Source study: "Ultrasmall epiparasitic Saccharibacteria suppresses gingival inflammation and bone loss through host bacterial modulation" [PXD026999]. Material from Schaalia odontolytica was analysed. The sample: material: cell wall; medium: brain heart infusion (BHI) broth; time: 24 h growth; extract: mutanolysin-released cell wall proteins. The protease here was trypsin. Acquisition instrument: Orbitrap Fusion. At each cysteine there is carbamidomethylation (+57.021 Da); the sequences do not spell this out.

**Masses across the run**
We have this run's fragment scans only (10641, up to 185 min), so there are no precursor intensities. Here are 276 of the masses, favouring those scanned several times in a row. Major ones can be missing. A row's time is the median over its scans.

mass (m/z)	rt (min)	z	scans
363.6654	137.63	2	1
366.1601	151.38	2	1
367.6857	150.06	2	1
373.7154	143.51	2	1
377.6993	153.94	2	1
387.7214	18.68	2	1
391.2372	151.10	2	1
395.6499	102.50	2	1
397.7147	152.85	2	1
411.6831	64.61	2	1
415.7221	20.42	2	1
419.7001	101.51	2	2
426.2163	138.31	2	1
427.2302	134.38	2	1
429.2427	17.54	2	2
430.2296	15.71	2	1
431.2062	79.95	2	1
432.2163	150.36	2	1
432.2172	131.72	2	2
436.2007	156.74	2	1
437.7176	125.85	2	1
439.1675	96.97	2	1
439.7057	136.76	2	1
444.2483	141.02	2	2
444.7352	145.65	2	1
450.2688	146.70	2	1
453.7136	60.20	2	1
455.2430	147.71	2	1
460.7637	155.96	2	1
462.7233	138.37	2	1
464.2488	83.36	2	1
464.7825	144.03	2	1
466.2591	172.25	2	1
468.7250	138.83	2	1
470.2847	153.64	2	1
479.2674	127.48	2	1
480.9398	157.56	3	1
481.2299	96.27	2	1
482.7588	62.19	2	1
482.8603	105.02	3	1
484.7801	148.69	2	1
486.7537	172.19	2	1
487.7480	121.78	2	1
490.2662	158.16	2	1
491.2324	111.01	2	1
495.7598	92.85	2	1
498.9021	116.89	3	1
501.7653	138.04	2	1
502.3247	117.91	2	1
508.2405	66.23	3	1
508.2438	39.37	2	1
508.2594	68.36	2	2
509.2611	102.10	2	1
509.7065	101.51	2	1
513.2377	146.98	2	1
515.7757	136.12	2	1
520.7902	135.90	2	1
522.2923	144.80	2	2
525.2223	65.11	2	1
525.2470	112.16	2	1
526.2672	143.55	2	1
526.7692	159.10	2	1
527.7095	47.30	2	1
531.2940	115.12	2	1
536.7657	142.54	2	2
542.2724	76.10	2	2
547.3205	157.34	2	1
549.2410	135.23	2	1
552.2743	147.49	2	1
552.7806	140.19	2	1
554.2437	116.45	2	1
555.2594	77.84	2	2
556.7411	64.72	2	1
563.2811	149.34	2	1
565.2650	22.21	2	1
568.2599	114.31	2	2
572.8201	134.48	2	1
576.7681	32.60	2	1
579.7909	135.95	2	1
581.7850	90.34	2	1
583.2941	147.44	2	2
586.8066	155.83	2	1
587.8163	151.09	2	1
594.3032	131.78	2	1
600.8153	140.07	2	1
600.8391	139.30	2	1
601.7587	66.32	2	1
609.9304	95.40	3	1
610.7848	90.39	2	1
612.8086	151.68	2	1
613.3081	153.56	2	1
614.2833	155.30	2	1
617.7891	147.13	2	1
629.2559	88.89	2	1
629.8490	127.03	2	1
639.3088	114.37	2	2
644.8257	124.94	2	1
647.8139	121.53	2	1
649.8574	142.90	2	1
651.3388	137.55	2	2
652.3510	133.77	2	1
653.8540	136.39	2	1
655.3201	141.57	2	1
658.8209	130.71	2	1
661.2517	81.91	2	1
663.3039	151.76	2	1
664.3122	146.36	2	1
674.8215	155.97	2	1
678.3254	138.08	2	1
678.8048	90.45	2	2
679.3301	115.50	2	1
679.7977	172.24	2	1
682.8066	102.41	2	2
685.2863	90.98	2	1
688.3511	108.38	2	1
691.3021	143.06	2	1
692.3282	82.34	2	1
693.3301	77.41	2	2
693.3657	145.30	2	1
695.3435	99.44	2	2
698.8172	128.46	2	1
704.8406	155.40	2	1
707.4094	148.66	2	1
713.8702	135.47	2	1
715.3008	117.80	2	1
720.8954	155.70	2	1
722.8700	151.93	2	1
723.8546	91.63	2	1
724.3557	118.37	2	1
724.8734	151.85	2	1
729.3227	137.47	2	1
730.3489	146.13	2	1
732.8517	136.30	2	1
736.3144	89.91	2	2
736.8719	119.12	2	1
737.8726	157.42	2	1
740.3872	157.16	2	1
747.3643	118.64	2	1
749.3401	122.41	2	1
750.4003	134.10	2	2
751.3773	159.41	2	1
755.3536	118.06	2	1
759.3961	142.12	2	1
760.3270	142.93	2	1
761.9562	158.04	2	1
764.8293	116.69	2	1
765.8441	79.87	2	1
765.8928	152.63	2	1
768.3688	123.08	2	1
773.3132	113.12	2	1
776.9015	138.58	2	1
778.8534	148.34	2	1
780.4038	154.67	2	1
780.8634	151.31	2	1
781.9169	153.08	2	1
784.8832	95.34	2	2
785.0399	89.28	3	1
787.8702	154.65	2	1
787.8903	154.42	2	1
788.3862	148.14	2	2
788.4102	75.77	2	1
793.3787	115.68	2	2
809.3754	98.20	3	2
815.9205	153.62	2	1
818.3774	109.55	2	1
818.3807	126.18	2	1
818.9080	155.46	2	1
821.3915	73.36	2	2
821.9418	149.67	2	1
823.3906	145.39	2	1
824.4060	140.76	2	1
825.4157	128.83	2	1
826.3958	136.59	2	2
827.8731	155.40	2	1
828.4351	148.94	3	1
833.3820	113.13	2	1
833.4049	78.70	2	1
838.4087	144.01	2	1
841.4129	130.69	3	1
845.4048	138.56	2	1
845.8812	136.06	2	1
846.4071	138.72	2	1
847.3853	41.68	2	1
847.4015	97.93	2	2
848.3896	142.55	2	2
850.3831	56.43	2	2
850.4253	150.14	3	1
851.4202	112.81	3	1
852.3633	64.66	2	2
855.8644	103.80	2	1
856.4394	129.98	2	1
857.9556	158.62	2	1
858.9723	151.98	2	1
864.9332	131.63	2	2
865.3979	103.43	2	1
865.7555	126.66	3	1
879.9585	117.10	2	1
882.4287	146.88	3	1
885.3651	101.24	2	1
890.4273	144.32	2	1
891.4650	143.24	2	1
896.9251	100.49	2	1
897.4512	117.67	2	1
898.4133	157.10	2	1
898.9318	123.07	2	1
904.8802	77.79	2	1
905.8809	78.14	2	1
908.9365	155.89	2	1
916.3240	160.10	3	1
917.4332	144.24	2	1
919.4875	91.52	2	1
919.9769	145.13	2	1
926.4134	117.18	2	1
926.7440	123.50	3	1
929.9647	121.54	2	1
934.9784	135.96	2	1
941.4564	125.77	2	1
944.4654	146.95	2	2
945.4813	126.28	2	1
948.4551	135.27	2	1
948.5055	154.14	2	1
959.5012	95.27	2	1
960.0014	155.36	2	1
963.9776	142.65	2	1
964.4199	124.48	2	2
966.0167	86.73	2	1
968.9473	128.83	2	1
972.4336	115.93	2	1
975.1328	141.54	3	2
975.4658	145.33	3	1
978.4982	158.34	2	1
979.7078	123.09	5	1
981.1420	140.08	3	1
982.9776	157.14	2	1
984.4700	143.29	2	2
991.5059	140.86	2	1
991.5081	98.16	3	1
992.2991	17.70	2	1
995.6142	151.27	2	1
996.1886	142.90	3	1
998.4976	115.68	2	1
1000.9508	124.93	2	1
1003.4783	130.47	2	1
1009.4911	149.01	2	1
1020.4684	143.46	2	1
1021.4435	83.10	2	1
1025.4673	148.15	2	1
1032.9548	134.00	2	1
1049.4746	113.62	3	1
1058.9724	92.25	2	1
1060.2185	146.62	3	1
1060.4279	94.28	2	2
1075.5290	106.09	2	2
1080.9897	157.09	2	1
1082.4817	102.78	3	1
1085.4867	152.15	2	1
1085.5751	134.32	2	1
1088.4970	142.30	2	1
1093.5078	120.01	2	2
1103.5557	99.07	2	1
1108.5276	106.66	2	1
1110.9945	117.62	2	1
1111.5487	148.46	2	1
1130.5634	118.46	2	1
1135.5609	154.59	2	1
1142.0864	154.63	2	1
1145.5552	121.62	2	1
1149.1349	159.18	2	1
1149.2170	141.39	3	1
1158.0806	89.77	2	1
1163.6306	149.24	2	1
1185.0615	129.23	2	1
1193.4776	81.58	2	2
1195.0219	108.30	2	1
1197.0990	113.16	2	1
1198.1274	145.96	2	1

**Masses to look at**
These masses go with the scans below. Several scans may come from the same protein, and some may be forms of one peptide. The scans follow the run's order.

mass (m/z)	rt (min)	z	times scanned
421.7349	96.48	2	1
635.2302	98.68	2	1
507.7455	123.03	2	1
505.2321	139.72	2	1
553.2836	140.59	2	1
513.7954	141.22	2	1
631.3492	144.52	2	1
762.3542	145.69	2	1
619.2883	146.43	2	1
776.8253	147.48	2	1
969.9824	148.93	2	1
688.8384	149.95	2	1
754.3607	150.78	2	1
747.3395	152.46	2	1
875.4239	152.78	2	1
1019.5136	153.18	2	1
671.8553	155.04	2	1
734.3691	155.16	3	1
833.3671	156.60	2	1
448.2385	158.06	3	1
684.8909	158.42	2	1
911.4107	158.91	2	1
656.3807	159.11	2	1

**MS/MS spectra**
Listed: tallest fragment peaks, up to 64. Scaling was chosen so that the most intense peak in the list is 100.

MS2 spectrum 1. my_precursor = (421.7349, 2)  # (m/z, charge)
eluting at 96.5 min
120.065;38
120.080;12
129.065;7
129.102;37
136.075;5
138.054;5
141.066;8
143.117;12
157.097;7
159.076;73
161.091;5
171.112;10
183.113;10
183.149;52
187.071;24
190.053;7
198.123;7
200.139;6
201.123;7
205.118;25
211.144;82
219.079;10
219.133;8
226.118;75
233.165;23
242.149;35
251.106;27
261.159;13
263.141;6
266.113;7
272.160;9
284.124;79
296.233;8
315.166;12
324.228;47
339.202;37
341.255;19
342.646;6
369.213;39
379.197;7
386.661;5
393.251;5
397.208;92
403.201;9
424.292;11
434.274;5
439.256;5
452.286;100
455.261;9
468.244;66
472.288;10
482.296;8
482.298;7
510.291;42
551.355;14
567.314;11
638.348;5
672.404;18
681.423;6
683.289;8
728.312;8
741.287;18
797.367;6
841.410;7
Ions assigned: 205.118 (y2), 187.071 (b2), 284.124 (b3), 397.208 (b4), 510.291 (b5), 638.348 (b6), 315.166 (y3-H2O), 266.113 (b3-H2O), 379.197 (b4-H2O), 159.076 (a2), 369.213 (a4), 482.296 (a5), 324.228 (int PII), 452.286 (int PIIQ), 551.355 (int PIIQV)
Top hit: DAPIIQVS
Reliability: good, 95%

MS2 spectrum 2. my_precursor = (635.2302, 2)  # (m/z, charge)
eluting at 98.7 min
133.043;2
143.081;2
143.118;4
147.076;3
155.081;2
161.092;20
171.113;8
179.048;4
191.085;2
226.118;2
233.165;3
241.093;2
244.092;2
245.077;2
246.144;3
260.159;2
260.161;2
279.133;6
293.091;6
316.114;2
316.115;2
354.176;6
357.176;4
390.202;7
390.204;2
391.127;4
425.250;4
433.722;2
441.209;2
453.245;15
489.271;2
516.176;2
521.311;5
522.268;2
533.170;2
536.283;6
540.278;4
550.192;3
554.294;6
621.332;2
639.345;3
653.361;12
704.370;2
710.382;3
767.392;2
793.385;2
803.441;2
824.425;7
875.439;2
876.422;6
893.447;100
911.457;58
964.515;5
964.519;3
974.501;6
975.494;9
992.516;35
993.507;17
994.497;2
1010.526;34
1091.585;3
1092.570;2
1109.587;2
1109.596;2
Ions assigned: 179.048 (y1), 293.091 (y2), 550.192 (y5), 533.170 (y5-NH3), 516.176 (b5-H2O), 191.085 (a2), 133.043 (C(cam) immonium)
Top hit: SMDEAWAGENC
Reliability: tentative, 55%
Runners-up: other [tentative, 45%]

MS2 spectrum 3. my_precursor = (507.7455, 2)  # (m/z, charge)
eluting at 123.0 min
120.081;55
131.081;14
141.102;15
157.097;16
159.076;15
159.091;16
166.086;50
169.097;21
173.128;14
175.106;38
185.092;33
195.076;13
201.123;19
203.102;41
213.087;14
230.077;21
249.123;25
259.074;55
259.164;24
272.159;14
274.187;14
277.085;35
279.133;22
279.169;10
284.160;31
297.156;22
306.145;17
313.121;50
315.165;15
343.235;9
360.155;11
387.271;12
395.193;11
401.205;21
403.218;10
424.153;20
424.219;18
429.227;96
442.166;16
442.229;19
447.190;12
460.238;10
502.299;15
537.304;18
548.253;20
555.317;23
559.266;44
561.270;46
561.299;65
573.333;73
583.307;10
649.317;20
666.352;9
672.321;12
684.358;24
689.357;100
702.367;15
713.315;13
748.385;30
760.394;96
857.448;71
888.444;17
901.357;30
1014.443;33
Ions assigned: 166.086 (y1), 313.121 (y2), 442.166 (y3), 713.315 (y6), 203.102 (b2), 403.218 (b4), 460.238 (b5), 702.367 (b7), 249.123 (y2-CH4SO), 424.153 (y3-H2O), 649.317 (y6-CH4SO), 748.385 (y7-CH4SO), 185.092 (b2-H2O), 284.160 (b3-H2O), 442.229 (b5-H2O), 555.317 (b6-H2O), 684.358 (b7-H2O), 175.106 (a2), 272.159 (int TGI), 401.205 (int TGIE), 447.190 (int GIEM(ox)), 120.081 (F immonium)
Top hit: TTVTGIEM(ox)F
Reliability: firm, 99%

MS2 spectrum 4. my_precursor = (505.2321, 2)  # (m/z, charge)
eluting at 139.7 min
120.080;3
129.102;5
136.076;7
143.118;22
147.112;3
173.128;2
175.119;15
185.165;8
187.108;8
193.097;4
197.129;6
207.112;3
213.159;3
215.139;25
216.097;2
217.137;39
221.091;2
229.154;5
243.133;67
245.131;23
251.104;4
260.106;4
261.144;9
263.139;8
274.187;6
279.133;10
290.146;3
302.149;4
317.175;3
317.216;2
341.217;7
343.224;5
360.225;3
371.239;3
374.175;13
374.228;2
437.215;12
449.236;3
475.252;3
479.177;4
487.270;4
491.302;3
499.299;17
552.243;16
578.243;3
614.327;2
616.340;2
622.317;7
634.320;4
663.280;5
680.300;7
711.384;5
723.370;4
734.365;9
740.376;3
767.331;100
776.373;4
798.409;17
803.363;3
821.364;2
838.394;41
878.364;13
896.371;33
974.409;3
Ions assigned: 175.119 (y1), 290.146 (y2), 437.215 (y3), 552.243 (y4), 680.300 (y5), 767.331 (y6), 896.371 (y7), 243.133 (b2), 878.364 (y7-H2O), 215.139 (a2), 216.097 (int SQ), 120.080 (F immonium)
Top hit: LESQDFDR
Reliability: firm, 99%

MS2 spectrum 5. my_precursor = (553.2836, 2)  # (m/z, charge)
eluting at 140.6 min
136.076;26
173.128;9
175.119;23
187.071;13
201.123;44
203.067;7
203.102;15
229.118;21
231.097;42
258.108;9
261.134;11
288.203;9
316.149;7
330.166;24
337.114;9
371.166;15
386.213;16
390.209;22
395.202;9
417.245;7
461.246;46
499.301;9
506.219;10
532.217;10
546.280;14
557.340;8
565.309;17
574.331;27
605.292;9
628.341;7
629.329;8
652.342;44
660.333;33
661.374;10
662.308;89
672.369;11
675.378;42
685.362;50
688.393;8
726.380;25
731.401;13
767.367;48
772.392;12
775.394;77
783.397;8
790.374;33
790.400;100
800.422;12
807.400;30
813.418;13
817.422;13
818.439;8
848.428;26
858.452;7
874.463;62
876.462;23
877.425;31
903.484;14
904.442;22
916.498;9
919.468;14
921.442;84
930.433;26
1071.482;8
Ions assigned: 175.119 (y1), 390.209 (y4), 461.246 (y5), 574.331 (y6), 675.378 (y7), 790.400 (y8), 903.484 (y9), 203.067 (b2), 316.149 (b3), 772.392 (y8-H2O), 330.166 (int IDT)
Top hit: SDIDTLAGASR
Reliability: good, 90%

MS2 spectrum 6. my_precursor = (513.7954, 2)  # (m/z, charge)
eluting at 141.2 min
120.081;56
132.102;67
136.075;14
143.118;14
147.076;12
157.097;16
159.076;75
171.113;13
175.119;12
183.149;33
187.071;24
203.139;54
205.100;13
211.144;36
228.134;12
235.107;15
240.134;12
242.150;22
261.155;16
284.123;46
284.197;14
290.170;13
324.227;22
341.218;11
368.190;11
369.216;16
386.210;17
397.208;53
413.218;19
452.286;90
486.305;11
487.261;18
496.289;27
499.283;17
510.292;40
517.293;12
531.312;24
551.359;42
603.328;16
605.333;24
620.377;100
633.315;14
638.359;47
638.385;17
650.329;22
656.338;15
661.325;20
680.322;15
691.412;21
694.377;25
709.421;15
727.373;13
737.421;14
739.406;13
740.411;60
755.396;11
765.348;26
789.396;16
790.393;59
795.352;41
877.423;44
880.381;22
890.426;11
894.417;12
Against scan 1, this peptide measures about 184.12 Da heavier. Shared peaks include that scan's b2, b3, b4 and b5.
Ions assigned: 132.102 (y1), 203.139 (y2), 290.170 (y3), 517.293 (y5), 187.071 (b2), 284.123 (b3), 397.208 (b4), 510.292 (b5), 737.421 (b7), 499.283 (y5-H2O), 159.076 (a2), 709.421 (a7), 324.227 (int PII), 341.218 (int IQV), 452.286 (int PIIQ), 638.385 (int PIIQVS)
Top hit: DAPIIQVSAL
Reliability: firm, 99%

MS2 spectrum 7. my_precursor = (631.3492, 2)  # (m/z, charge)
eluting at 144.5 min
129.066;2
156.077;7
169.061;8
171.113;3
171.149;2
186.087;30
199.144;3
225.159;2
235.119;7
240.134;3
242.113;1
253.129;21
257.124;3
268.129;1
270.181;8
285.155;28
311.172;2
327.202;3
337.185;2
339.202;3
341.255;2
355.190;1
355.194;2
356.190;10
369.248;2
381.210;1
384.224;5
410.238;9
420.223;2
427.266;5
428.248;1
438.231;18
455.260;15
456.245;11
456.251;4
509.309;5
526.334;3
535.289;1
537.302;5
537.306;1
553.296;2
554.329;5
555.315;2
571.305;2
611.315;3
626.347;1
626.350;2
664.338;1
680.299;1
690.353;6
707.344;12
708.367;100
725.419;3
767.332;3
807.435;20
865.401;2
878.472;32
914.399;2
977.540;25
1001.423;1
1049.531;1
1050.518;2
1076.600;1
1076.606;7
Ions assigned: 156.077 (y1), 253.129 (y2), 611.315 (y6), 708.367 (y7), 807.435 (y8), 878.472 (y9), 977.540 (y10), 1076.606 (y11), 186.087 (b2), 285.155 (b3), 384.224 (b4), 455.260 (b5), 554.329 (b6), 235.119 (y2-H2O), 690.353 (y7-H2O), 169.061 (b2-NH3), 268.129 (b3-NH3), 438.231 (b5-NH3), 537.302 (b6-NH3), 427.266 (a5), 526.334 (a6), 171.113 (int VA), 171.149 (int VV-CO), 199.144 (int VV), 242.113 (int PGS), 270.181 (int VVA), 327.202 (int QVV), 355.194 (int PGSI), 369.248 (int VVAV), 456.245 (int PGSIT), 553.296 (int PGSITP)
Top hit: GQVVAVPGSITPH
Reliability: firm, 99%

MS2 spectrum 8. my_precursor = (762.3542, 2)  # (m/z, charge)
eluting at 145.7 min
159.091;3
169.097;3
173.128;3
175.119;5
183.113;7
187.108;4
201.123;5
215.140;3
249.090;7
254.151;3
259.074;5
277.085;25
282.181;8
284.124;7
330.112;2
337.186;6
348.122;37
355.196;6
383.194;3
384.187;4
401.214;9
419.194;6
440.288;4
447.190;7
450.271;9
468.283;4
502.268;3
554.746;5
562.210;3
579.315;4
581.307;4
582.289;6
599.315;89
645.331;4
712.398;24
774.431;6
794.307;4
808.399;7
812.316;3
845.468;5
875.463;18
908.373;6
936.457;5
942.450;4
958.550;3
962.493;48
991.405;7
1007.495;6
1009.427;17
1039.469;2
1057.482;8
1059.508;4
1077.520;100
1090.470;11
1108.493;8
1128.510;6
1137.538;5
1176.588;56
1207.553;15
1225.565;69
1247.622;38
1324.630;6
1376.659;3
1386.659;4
Ions assigned: 175.119 (y1), 401.214 (y3), 599.315 (y5), 712.398 (y6), 875.463 (y7), 962.493 (y8), 1077.520 (y9), 1176.588 (y10), 1247.622 (y11), 1376.659 (y12), 277.085 (b2), 348.122 (b3), 447.190 (b4), 812.316 (b7), 384.187 (y3-NH3), 581.307 (y5-H2O), 582.289 (y5-NH3), 1059.508 (y9-H2O), 259.074 (b2-H2O), 284.124 (b3-CH4SO), 330.112 (b3-H2O), 383.194 (b4-CH4SO), 794.307 (b7-H2O), 249.090 (a2), 419.194 (a4)
Top hit: M(ox)EAVDSYIPTPER
Reliability: firm, 99%

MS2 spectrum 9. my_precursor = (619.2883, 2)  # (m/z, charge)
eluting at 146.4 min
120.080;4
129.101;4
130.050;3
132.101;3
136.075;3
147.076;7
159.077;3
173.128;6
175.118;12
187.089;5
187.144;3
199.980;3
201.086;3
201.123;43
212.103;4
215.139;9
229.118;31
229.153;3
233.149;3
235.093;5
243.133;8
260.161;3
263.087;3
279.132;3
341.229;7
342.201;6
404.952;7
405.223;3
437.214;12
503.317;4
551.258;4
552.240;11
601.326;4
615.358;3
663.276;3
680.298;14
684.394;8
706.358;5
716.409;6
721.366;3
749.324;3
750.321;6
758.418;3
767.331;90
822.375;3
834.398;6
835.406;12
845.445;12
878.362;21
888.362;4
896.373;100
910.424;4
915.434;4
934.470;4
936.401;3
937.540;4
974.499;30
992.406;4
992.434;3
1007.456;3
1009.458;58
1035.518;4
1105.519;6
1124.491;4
Relative to scan 4, the neutral mass is about 228.11 Da heavier. Recurring here: that scan's y1, y3, y4, y5, y6 and y7.
Ions assigned: 175.118 (y1), 437.214 (y3), 552.240 (y4), 680.298 (y5), 767.331 (y6), 896.373 (y7), 1009.458 (y8), 229.118 (b2), 342.201 (b3), 663.276 (y5-NH3), 749.324 (y6-H2O), 878.362 (y7-H2O), 992.434 (y8-NH3), 1105.519 (y9-NH3), 201.123 (a2), 215.139 (int LE-CO), 243.133 (int LE), 120.080 (F immonium)
Top hit: DLLESQDFDR
Reliability: firm, 99%

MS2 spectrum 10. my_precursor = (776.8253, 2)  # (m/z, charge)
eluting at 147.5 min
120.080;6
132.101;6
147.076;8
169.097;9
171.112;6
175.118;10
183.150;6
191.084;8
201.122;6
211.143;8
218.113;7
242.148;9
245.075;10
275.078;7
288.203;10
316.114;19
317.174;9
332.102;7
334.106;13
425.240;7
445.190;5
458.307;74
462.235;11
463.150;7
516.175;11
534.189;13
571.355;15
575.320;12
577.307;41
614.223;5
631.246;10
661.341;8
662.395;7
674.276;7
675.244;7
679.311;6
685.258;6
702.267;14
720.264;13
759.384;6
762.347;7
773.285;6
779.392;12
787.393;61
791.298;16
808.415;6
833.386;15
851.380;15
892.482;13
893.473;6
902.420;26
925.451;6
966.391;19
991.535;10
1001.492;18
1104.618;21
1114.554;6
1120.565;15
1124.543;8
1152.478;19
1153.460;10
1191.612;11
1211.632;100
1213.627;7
Ions assigned: 132.101 (y1), 462.235 (y4), 762.347 (y7), 833.386 (y8), 334.106 (b3), 463.150 (b4), 534.189 (b5), 720.264 (b6), 791.298 (b7), 516.175 (b5-H2O), 702.267 (b6-H2O), 773.285 (b7-H2O), 191.084 (a2)
Top hit: SMDEAWAGENCGLL
Reliability: firm, 99%

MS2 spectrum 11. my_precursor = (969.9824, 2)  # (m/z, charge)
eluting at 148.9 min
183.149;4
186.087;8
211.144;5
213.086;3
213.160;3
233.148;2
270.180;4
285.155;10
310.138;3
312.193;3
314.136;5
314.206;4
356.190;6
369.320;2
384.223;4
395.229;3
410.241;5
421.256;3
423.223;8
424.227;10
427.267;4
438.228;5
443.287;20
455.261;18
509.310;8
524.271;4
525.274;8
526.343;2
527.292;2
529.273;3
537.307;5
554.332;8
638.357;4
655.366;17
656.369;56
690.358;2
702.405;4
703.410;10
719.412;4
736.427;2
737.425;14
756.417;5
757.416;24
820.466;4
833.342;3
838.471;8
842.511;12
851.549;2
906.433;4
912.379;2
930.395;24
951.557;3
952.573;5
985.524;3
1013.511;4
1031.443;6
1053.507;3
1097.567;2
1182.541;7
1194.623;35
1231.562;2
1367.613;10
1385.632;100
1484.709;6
Compared with scan 7, the neutral mass is about 677.27 Da heavier. Recurring here: scan 7's b2, b3, b4, b5 and b6. Shifted by that mass: that scan's y1 to 833.342 (y7 here), y2 to 930.395 (y8 here), y7 to 1385.632 (y13 here), y8 to 1484.709 (y14 here).
Ions assigned: 833.342 (y7), 930.395 (y8), 1031.443 (y9), 1231.562 (y11), 1385.632 (y13), 1484.709 (y14), 186.087 (b2), 285.155 (b3), 384.223 (b4), 455.261 (b5), 554.332 (b6), 912.379 (y8-H2O), 1367.613 (y13-H2O), 537.307 (b6-NH3), 427.267 (a5), 270.180 (int VVA), 312.193 (int ITP)
Top hit: GQVVAVPGSITPHTDFEGQ
Reliability: firm, 99%

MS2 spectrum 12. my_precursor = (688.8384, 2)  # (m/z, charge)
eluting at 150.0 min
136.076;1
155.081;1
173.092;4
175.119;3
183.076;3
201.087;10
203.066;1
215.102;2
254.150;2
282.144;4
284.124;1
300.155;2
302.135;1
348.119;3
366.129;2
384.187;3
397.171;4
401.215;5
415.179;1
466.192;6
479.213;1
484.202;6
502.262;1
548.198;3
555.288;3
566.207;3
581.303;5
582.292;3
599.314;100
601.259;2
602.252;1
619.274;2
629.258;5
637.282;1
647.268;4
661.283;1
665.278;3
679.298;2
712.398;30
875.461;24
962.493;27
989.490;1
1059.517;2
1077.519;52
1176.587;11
Compared with scan 8, the neutral mass is about 147.03 Da lighter. Shared peaks include scan 8's y1, y3, y5, y6, y7, y8, y9 and y10. Shifted by that mass: that scan's b3 to 201.087 (b2 here), b4 to 300.155 (b3 here), b7 to 665.278 (b6 here).
Ions assigned: 175.119 (y1), 401.215 (y3), 502.262 (y4), 599.314 (y5), 712.398 (y6), 875.461 (y7), 962.493 (y8), 1077.519 (y9), 1176.587 (y10), 201.087 (b2), 300.155 (b3), 415.179 (b4), 665.278 (b6), 384.187 (y3-NH3), 581.303 (y5-H2O), 582.292 (y5-NH3), 1059.517 (y9-H2O), 183.076 (b2-H2O), 282.144 (b3-H2O), 397.171 (b4-H2O), 484.202 (b5-H2O), 647.268 (b6-H2O), 173.092 (a2), 637.282 (a6), 203.066 (int DS), 215.102 (int VD), 284.124 (int VDS-H2O), 302.135 (int VDS), 348.119 (int DSY-H2O), 366.129 (int DSY), 479.213 (int DSYI), 136.076 (Y immonium)
Top hit: EAVDSYIPTPER
Reliability: firm, 99%

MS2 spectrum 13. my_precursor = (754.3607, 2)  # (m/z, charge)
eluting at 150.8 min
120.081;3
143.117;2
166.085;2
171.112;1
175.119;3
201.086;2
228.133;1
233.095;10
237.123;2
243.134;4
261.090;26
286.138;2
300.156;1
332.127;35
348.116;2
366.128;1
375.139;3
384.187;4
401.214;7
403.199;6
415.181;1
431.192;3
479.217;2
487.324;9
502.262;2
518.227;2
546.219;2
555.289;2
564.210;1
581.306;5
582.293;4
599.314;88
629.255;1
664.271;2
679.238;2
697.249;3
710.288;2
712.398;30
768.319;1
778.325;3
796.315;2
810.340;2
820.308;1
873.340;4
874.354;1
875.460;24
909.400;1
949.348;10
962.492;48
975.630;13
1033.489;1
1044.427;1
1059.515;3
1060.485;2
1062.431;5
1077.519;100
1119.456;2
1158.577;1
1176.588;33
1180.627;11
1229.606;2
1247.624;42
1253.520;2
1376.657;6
Against scan 8, this peptide measures about 15.99 Da lighter. The peaks in common include that scan's y5, y6, y7, y8, y9, y10, y11 and y12. Shifted by that mass: scan 8's b3 to 332.127, b4 to 431.192, b7 to 796.315.
Ions assigned: 175.119 (y1), 401.214 (y3), 502.262 (y4), 599.314 (y5), 712.398 (y6), 875.460 (y7), 962.492 (y8), 1077.519 (y9), 1176.588 (y10), 1247.624 (y11), 1376.657 (y12), 261.090 (b2), 332.127 (b3), 431.192 (b4), 546.219 (b5), 796.315 (b7), 909.400 (b8), 384.187 (y3-NH3), 581.306 (y5-H2O), 582.293 (y5-NH3), 1059.515 (y9-H2O), 1060.485 (y9-NH3), 1158.577 (y10-H2O), 1229.606 (y11-H2O), 233.095 (a2), 403.199 (a4), 518.227 (a5), 768.319 (a7), 143.117 (int AV-CO), 171.112 (int AV), 201.086 (int EA), 286.138 (int AVD), 300.156 (int EAV), 348.116 (int DSY-H2O), 366.128 (int DSY), 415.181 (int EAVD)
Top hit: MEAVDSYIPTPER
Reliability: firm, 99%

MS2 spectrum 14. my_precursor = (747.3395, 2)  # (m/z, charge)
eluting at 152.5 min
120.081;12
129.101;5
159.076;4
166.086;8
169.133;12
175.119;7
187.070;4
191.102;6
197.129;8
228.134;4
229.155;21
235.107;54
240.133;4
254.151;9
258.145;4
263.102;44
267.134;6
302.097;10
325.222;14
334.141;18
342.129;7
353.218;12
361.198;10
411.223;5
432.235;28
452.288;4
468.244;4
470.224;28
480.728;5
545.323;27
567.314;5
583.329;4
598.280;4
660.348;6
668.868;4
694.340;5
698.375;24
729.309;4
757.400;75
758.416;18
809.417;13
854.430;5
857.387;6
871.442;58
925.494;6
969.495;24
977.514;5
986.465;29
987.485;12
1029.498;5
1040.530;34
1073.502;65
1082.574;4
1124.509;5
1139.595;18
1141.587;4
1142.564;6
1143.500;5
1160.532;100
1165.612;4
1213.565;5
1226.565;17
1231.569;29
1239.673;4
Ions assigned: 175.119 (y1), 361.198 (y2), 432.235 (y3), 545.323 (y4), 660.348 (y5), 757.400 (y6), 871.442 (y7), 986.465 (y8), 1073.502 (y9), 1160.532 (y10), 1231.569 (y11), 263.102 (b2), 334.141 (b3), 1143.500 (y10-NH3), 1213.565 (y11-H2O), 235.107 (a2), 159.076 (int AS), 120.081 (F immonium)
Top hit: DFASSDNPDIAWR
Reliability: firm, 99%

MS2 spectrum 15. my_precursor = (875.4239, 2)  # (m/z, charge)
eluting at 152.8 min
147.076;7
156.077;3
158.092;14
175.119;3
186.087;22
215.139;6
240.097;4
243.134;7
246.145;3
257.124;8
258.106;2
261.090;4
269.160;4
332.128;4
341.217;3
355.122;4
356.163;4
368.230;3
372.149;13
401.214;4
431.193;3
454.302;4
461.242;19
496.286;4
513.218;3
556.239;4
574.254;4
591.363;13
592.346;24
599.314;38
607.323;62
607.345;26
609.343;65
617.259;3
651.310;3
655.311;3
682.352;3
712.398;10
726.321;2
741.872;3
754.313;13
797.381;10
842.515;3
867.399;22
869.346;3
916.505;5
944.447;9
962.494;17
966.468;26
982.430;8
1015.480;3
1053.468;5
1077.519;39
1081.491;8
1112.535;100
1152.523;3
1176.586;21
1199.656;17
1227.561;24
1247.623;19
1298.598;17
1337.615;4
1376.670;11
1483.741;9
Relative to scan 13, the neutral mass is about 242.13 Da heavier. Shared peaks include scan 13's y3, y5, y6, y8, y9, y10, y11 and y12. Moved by the same mass: that scan's b3 to 574.254 (b5 here).
Ions assigned: 175.119 (y1), 401.214 (y3), 599.314 (y5), 712.398 (y6), 962.494 (y8), 1077.519 (y9), 1176.586 (y10), 1247.623 (y11), 1376.670 (y12), 243.134 (b2), 574.254 (b5), 158.092 (y1-NH3), 356.163 (b3-H2O), 556.239 (b5-H2O), 655.311 (b6-H2O), 215.139 (a2), 332.128 (int MEA), 431.193 (int MEAV), 461.242 (int SYIP)
Top hit: ELMEAVDSYIPTPER
Reliability: firm, 99%

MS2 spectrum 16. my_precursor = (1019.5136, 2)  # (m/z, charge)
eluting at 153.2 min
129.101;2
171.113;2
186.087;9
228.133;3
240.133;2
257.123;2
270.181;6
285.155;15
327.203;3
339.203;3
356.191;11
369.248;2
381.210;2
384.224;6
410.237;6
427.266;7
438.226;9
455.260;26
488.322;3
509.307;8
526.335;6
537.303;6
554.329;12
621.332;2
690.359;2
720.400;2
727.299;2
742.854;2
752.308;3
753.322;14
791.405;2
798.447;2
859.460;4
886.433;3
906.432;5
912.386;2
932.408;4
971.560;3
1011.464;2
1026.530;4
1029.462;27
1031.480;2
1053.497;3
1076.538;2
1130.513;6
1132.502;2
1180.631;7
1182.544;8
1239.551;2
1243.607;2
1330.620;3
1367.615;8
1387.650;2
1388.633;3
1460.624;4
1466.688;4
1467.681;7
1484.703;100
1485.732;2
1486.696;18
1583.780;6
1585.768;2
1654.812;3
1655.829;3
Against scan 11, this peptide measures about 99.06 Da heavier. Recurring here: scan 11's b2, b3, b4, b5 and b6. Shifted by that mass: that scan's y7 to 932.408 (y8 here), y8 to 1029.462 (y9 here), y9 to 1130.513 (y10 here), y11 to 1330.620 (y12 here), y13 to 1484.703 (y14 here).
Ions assigned: 932.408 (y8), 1029.462 (y9), 1130.513 (y10), 1243.607 (y11), 1330.620 (y12), 1387.650 (y13), 1484.703 (y14), 742.854 (y14++), 1583.780 (y15), 1654.812 (y16), 186.087 (b2), 285.155 (b3), 384.224 (b4), 455.260 (b5), 554.329 (b6), 228.133 (y2-H2O), 1466.688 (y14-H2O), 1467.681 (y14-NH3), 537.303 (b6-NH3), 427.266 (a5), 526.335 (a6), 171.113 (int VA), 270.181 (int VVA), 327.203 (int QVV), 369.248 (int VVAV), 1655.829 (y16 iso1)
Top hit: GQVVAVPGSITPHTDFEGQV
Reliability: firm, 99%

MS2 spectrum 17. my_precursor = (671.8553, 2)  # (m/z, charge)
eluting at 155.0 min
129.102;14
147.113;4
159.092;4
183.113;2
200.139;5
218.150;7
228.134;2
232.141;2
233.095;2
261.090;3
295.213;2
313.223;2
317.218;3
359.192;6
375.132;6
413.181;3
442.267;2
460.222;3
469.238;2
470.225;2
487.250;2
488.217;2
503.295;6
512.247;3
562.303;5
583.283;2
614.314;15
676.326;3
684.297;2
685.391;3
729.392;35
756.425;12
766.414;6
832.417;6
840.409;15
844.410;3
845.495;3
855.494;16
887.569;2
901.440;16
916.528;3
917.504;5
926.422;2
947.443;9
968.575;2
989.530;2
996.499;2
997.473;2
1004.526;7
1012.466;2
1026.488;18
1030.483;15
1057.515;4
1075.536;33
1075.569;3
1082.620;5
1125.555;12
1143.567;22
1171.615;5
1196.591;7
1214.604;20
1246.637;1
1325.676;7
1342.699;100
Ions assigned: 147.113 (y1), 218.150 (y2), 317.218 (y3), 503.295 (y4), 729.392 (y6), 901.440 (y8), 1030.483 (y9), 1143.567 (y10), 1214.604 (y11), 200.139 (b2), 313.223 (b3), 442.267 (b4), 614.314 (b6), 840.409 (b8), 1026.488 (b9), 1125.555 (b10), 1196.591 (b11), 129.102 (y1-H2O), 1012.466 (y9-H2O), 183.113 (b2-NH3), 295.213 (b3-H2O), 1342.699 (p), 413.181 (int PEW), 512.247 (int PEWV), 583.283 (int PEWVA), 159.092 (W immonium)
Top hit: KALEGDPEWVAK
Reliability: firm, 99%

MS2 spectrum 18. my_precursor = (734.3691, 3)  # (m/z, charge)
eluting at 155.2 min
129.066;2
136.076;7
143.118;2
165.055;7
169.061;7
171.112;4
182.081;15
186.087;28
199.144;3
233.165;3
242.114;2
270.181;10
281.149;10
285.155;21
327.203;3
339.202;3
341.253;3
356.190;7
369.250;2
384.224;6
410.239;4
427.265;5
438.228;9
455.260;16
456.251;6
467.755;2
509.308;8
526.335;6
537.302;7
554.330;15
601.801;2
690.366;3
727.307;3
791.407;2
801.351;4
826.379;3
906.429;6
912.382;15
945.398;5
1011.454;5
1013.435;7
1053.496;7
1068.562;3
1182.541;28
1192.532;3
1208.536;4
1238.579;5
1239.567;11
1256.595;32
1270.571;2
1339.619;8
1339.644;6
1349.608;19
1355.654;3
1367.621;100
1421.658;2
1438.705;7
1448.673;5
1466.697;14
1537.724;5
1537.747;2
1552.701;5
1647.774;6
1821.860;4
Against scan 16, this peptide measures about 163.07 Da heavier. Shared peaks include scan 16's b2, b3, b4, b5 and b6. Shifted by that mass: scan 16's y9 to 1192.532 (y10 here), y14 to 1647.774 (y15 here).
Ions assigned: 182.081 (y1), 281.149 (y2), 1192.532 (y10), 1647.774 (y15), 186.087 (b2), 285.155 (b3), 384.224 (b4), 455.260 (b5), 554.330 (b6), 169.061 (b2-NH3), 537.302 (b6-NH3), 427.265 (a5), 526.335 (a6), 242.114 (int PGS), 270.181 (int VVA), 327.203 (int QVV), 369.250 (int VVAV), 727.307 (int PHTDFE), 136.076 (Y immonium)
Top hit: GQVVAVPGSITPHTDFEGQVY
Reliability: good, 90%

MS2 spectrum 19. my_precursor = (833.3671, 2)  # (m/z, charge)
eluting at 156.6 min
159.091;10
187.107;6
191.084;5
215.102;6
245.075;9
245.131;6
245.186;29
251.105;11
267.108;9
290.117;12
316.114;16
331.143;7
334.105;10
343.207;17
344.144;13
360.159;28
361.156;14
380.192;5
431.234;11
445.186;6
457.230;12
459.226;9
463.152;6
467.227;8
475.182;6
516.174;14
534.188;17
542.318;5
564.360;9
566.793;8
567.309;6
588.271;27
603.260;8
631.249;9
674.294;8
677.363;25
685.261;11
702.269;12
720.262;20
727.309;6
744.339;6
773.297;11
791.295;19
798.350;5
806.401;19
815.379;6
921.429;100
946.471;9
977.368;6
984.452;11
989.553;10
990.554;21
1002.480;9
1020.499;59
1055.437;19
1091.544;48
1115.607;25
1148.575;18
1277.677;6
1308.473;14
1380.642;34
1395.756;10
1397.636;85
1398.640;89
Relative to scan 10, this peptide measures about 113.08 Da heavier. Shared peaks include scan 10's b3, b4, b5, b6 and b7. Moved by the same mass: scan 10's y1 to 245.186 (y2 here), y8 to 946.471 (y9 here).
Ions assigned: 245.186 (y2), 946.471 (y9), 334.105 (b3), 463.152 (b4), 534.188 (b5), 720.262 (b6), 791.295 (b7), 977.368 (b9), 1308.473 (b12), 516.174 (b5-H2O), 773.297 (b7-H2O), 191.084 (a2), 159.091 (W immonium)
Top hit: SMDEAWAGENCGLLL
Reliability: firm, 99%

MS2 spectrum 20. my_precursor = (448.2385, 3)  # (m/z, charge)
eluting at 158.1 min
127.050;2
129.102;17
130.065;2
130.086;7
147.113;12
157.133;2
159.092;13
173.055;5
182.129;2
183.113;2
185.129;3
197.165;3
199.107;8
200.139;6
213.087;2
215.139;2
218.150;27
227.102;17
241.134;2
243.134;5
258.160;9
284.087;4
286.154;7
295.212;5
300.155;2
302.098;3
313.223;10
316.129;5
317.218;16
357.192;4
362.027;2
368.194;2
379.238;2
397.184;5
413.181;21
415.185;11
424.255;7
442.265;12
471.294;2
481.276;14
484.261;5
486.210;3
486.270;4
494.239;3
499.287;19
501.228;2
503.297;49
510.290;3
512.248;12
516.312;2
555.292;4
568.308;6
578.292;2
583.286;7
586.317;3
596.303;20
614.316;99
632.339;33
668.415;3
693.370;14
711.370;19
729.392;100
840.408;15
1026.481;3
Same neutral mass as scan 17, at another charge, but 3 min later. Shared peaks include scan 17's b6, b8, b9, y1, y2, y3, y4 and y6.
Ions assigned: 147.113 (y1), 218.150 (y2), 317.218 (y3), 503.297 (y4), 632.339 (y5), 729.392 (y6), 200.139 (b2), 313.223 (b3), 442.265 (b4), 499.287 (b5), 614.316 (b6), 711.370 (b7), 840.408 (b8), 1026.481 (b9), 129.102 (y1-H2O), 130.086 (y1-NH3), 486.270 (y4-NH3), 182.129 (b2-H2O), 183.113 (b2-NH3), 295.212 (b3-H2O), 424.255 (b4-H2O), 481.276 (b5-H2O), 596.303 (b6-H2O), 471.294 (a5), 586.317 (a6), 157.133 (int AL-CO), 173.055 (int GD), 185.129 (int AL), 199.107 (int PE-CO), 213.087 (int DP), 215.139 (int LE-CO), 227.102 (int PE), 243.134 (int LE), 258.160 (int WV-CO), 284.087 (int EGD-H2O), 286.154 (int WV), 300.155 (int LEG), 302.098 (int EGD), 316.129 (int EW), 357.192 (int WVA), 413.181 (int PEW), 415.185 (int LEGD), 512.248 (int PEWV), 583.286 (int PEWVA), 159.092 (W immonium)
Top hit: KALEGDPEWVAK
Reliability: firm, 99%

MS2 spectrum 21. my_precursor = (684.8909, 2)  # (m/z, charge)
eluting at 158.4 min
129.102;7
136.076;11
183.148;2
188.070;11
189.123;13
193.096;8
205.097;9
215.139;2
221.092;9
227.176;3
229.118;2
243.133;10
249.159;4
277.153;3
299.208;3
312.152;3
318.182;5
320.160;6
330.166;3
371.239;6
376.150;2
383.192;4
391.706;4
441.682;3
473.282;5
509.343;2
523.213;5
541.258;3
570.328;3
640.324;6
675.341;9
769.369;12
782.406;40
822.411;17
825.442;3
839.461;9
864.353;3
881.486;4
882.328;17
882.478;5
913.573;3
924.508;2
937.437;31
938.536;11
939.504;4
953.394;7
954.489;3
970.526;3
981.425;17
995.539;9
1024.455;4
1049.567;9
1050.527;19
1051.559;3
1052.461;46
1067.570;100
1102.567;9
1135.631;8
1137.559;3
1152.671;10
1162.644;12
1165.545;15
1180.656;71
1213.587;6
Ions assigned: 189.123 (y2), 299.208 (b3), 509.343 (b5), 839.461 (b8), 938.536 (b9), 1067.570 (b10), 1180.656 (b11), 1049.567 (b10-H2O), 1162.644 (b11-H2O), 541.258 (int PINSE)
Top hit: GKLPINSEVEILG
Reliability: firm, 99%

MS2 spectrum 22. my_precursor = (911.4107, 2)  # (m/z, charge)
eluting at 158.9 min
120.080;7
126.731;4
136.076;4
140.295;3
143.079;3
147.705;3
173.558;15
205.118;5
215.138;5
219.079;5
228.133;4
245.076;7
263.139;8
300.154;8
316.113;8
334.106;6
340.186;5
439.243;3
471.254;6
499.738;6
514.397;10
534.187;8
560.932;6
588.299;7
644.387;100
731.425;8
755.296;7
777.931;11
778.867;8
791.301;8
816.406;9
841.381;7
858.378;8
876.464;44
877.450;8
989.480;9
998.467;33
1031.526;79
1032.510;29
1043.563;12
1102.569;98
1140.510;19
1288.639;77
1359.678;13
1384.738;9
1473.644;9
Compared with scan 19, the neutral mass is about 156.09 Da heavier. Recurring here: scan 19's b3, b5 and b7. Shifted by that mass: that scan's y9 to 1102.569 (y10 here).
Ions assigned: 731.425 (y6), 1031.526 (y9), 1102.569 (y10), 1288.639 (y11), 1359.678 (y12), 219.079 (b2), 334.106 (b3), 534.187 (b5), 791.301 (b7), 245.076 (int DE), 316.113 (int DEA)
Top hit: SMDEAWAGENCGLLLR
Reliability: good, 90%

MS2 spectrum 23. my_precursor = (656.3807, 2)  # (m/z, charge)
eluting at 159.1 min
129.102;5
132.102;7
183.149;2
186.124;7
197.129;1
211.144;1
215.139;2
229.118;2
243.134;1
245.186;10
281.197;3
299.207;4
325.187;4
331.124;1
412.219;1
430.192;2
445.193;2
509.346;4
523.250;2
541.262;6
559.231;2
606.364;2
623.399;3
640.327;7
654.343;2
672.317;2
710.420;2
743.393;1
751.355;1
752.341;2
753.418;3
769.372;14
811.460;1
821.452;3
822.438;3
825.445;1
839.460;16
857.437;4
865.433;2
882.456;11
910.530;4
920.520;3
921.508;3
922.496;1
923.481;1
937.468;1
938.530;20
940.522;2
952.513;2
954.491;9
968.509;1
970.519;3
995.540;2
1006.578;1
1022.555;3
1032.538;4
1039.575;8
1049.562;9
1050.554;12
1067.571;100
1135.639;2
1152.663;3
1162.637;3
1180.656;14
Relative to scan 21, the neutral mass is about 57.02 Da lighter. Shared peaks include scan 21's b3, b5, b8, b9, b10 and b11. Moved by the same mass: scan 21's y2 to 132.102 (y1 here).
Ions assigned: 132.102 (y1), 245.186 (y2), 186.124 (b2), 299.207 (b3), 509.346 (b5), 710.420 (b7), 839.460 (b8), 938.530 (b9), 1067.571 (b10), 1180.656 (b11), 995.540 (y9-H2O), 281.197 (b3-H2O), 606.364 (b6-NH3), 821.452 (b8-H2O), 822.438 (b8-NH3), 920.520 (b9-H2O), 921.508 (b9-NH3), 1049.562 (b10-H2O), 1050.554 (b10-NH3), 1162.637 (b11-H2O), 910.530 (a9), 1039.575 (a10), 1152.663 (a11), 183.149 (int LP-CO), 211.144 (int LP), 215.139 (int EI-CO), 229.118 (int EV), 243.134 (int EI), 325.187 (int PIN), 331.124 (int NSE), 412.219 (int PINS), 430.192 (int NSEV), 445.193 (int SEVE), 541.262 (int PINSE), 640.327 (int PINSEV)
Top hit: GKLPINSEVEIL
Reliability: firm, 99%

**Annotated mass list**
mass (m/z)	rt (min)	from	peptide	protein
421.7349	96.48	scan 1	DAPIIQVS	tuf
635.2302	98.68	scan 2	SMDEAWAGENC (uncertain)	tuf, if the peptide is right
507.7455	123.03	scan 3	TTVTGIEM(ox)F	tuf
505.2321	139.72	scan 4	LESQDFDR	tuf
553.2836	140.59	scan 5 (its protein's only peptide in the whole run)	SDIDTLAGASR	murA (rests on one peptide)
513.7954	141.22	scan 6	DAPIIQVSAL	tuf
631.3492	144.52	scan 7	GQVVAVPGSITPH	tuf
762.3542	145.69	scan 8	M(ox)EAVDSYIPTPER	tuf
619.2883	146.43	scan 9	DLLESQDFDR	tuf
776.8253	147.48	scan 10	SMDEAWAGENCGLL	tuf
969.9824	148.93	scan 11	GQVVAVPGSITPHTDFEGQ	tuf
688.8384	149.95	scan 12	EAVDSYIPTPER	tuf
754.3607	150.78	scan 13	MEAVDSYIPTPER	tuf
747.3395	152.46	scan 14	DFASSDNPDIAWR	pepN
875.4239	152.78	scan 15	ELMEAVDSYIPTPER	tuf
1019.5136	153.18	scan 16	GQVVAVPGSITPHTDFEGQV	tuf
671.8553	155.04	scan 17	KALEGDPEWVAK	tuf
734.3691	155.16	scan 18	GQVVAVPGSITPHTDFEGQVY	tuf
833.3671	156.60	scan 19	SMDEAWAGENCGLLL	tuf
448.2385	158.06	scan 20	KALEGDPEWVAK	tuf
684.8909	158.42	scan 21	GKLPINSEVEILG	tuf
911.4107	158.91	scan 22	SMDEAWAGENCGLLLR	tuf
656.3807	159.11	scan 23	GKLPINSEVEIL	tuf

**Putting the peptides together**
- Scans 1, 3, 4, 6, 7, 8, 9, 10, 11, 12, 13, 15, 16, 17, 18, 19, 20, 21, 22 and 23: 18 peptides of Elongation factor Tu (tuf, A0A0V8RY98). These scans cover residues 158-189, 192-206, 236-248, 255-263, 266-281 and 291-311 of its 395 residues. Scan 2 may belong here too.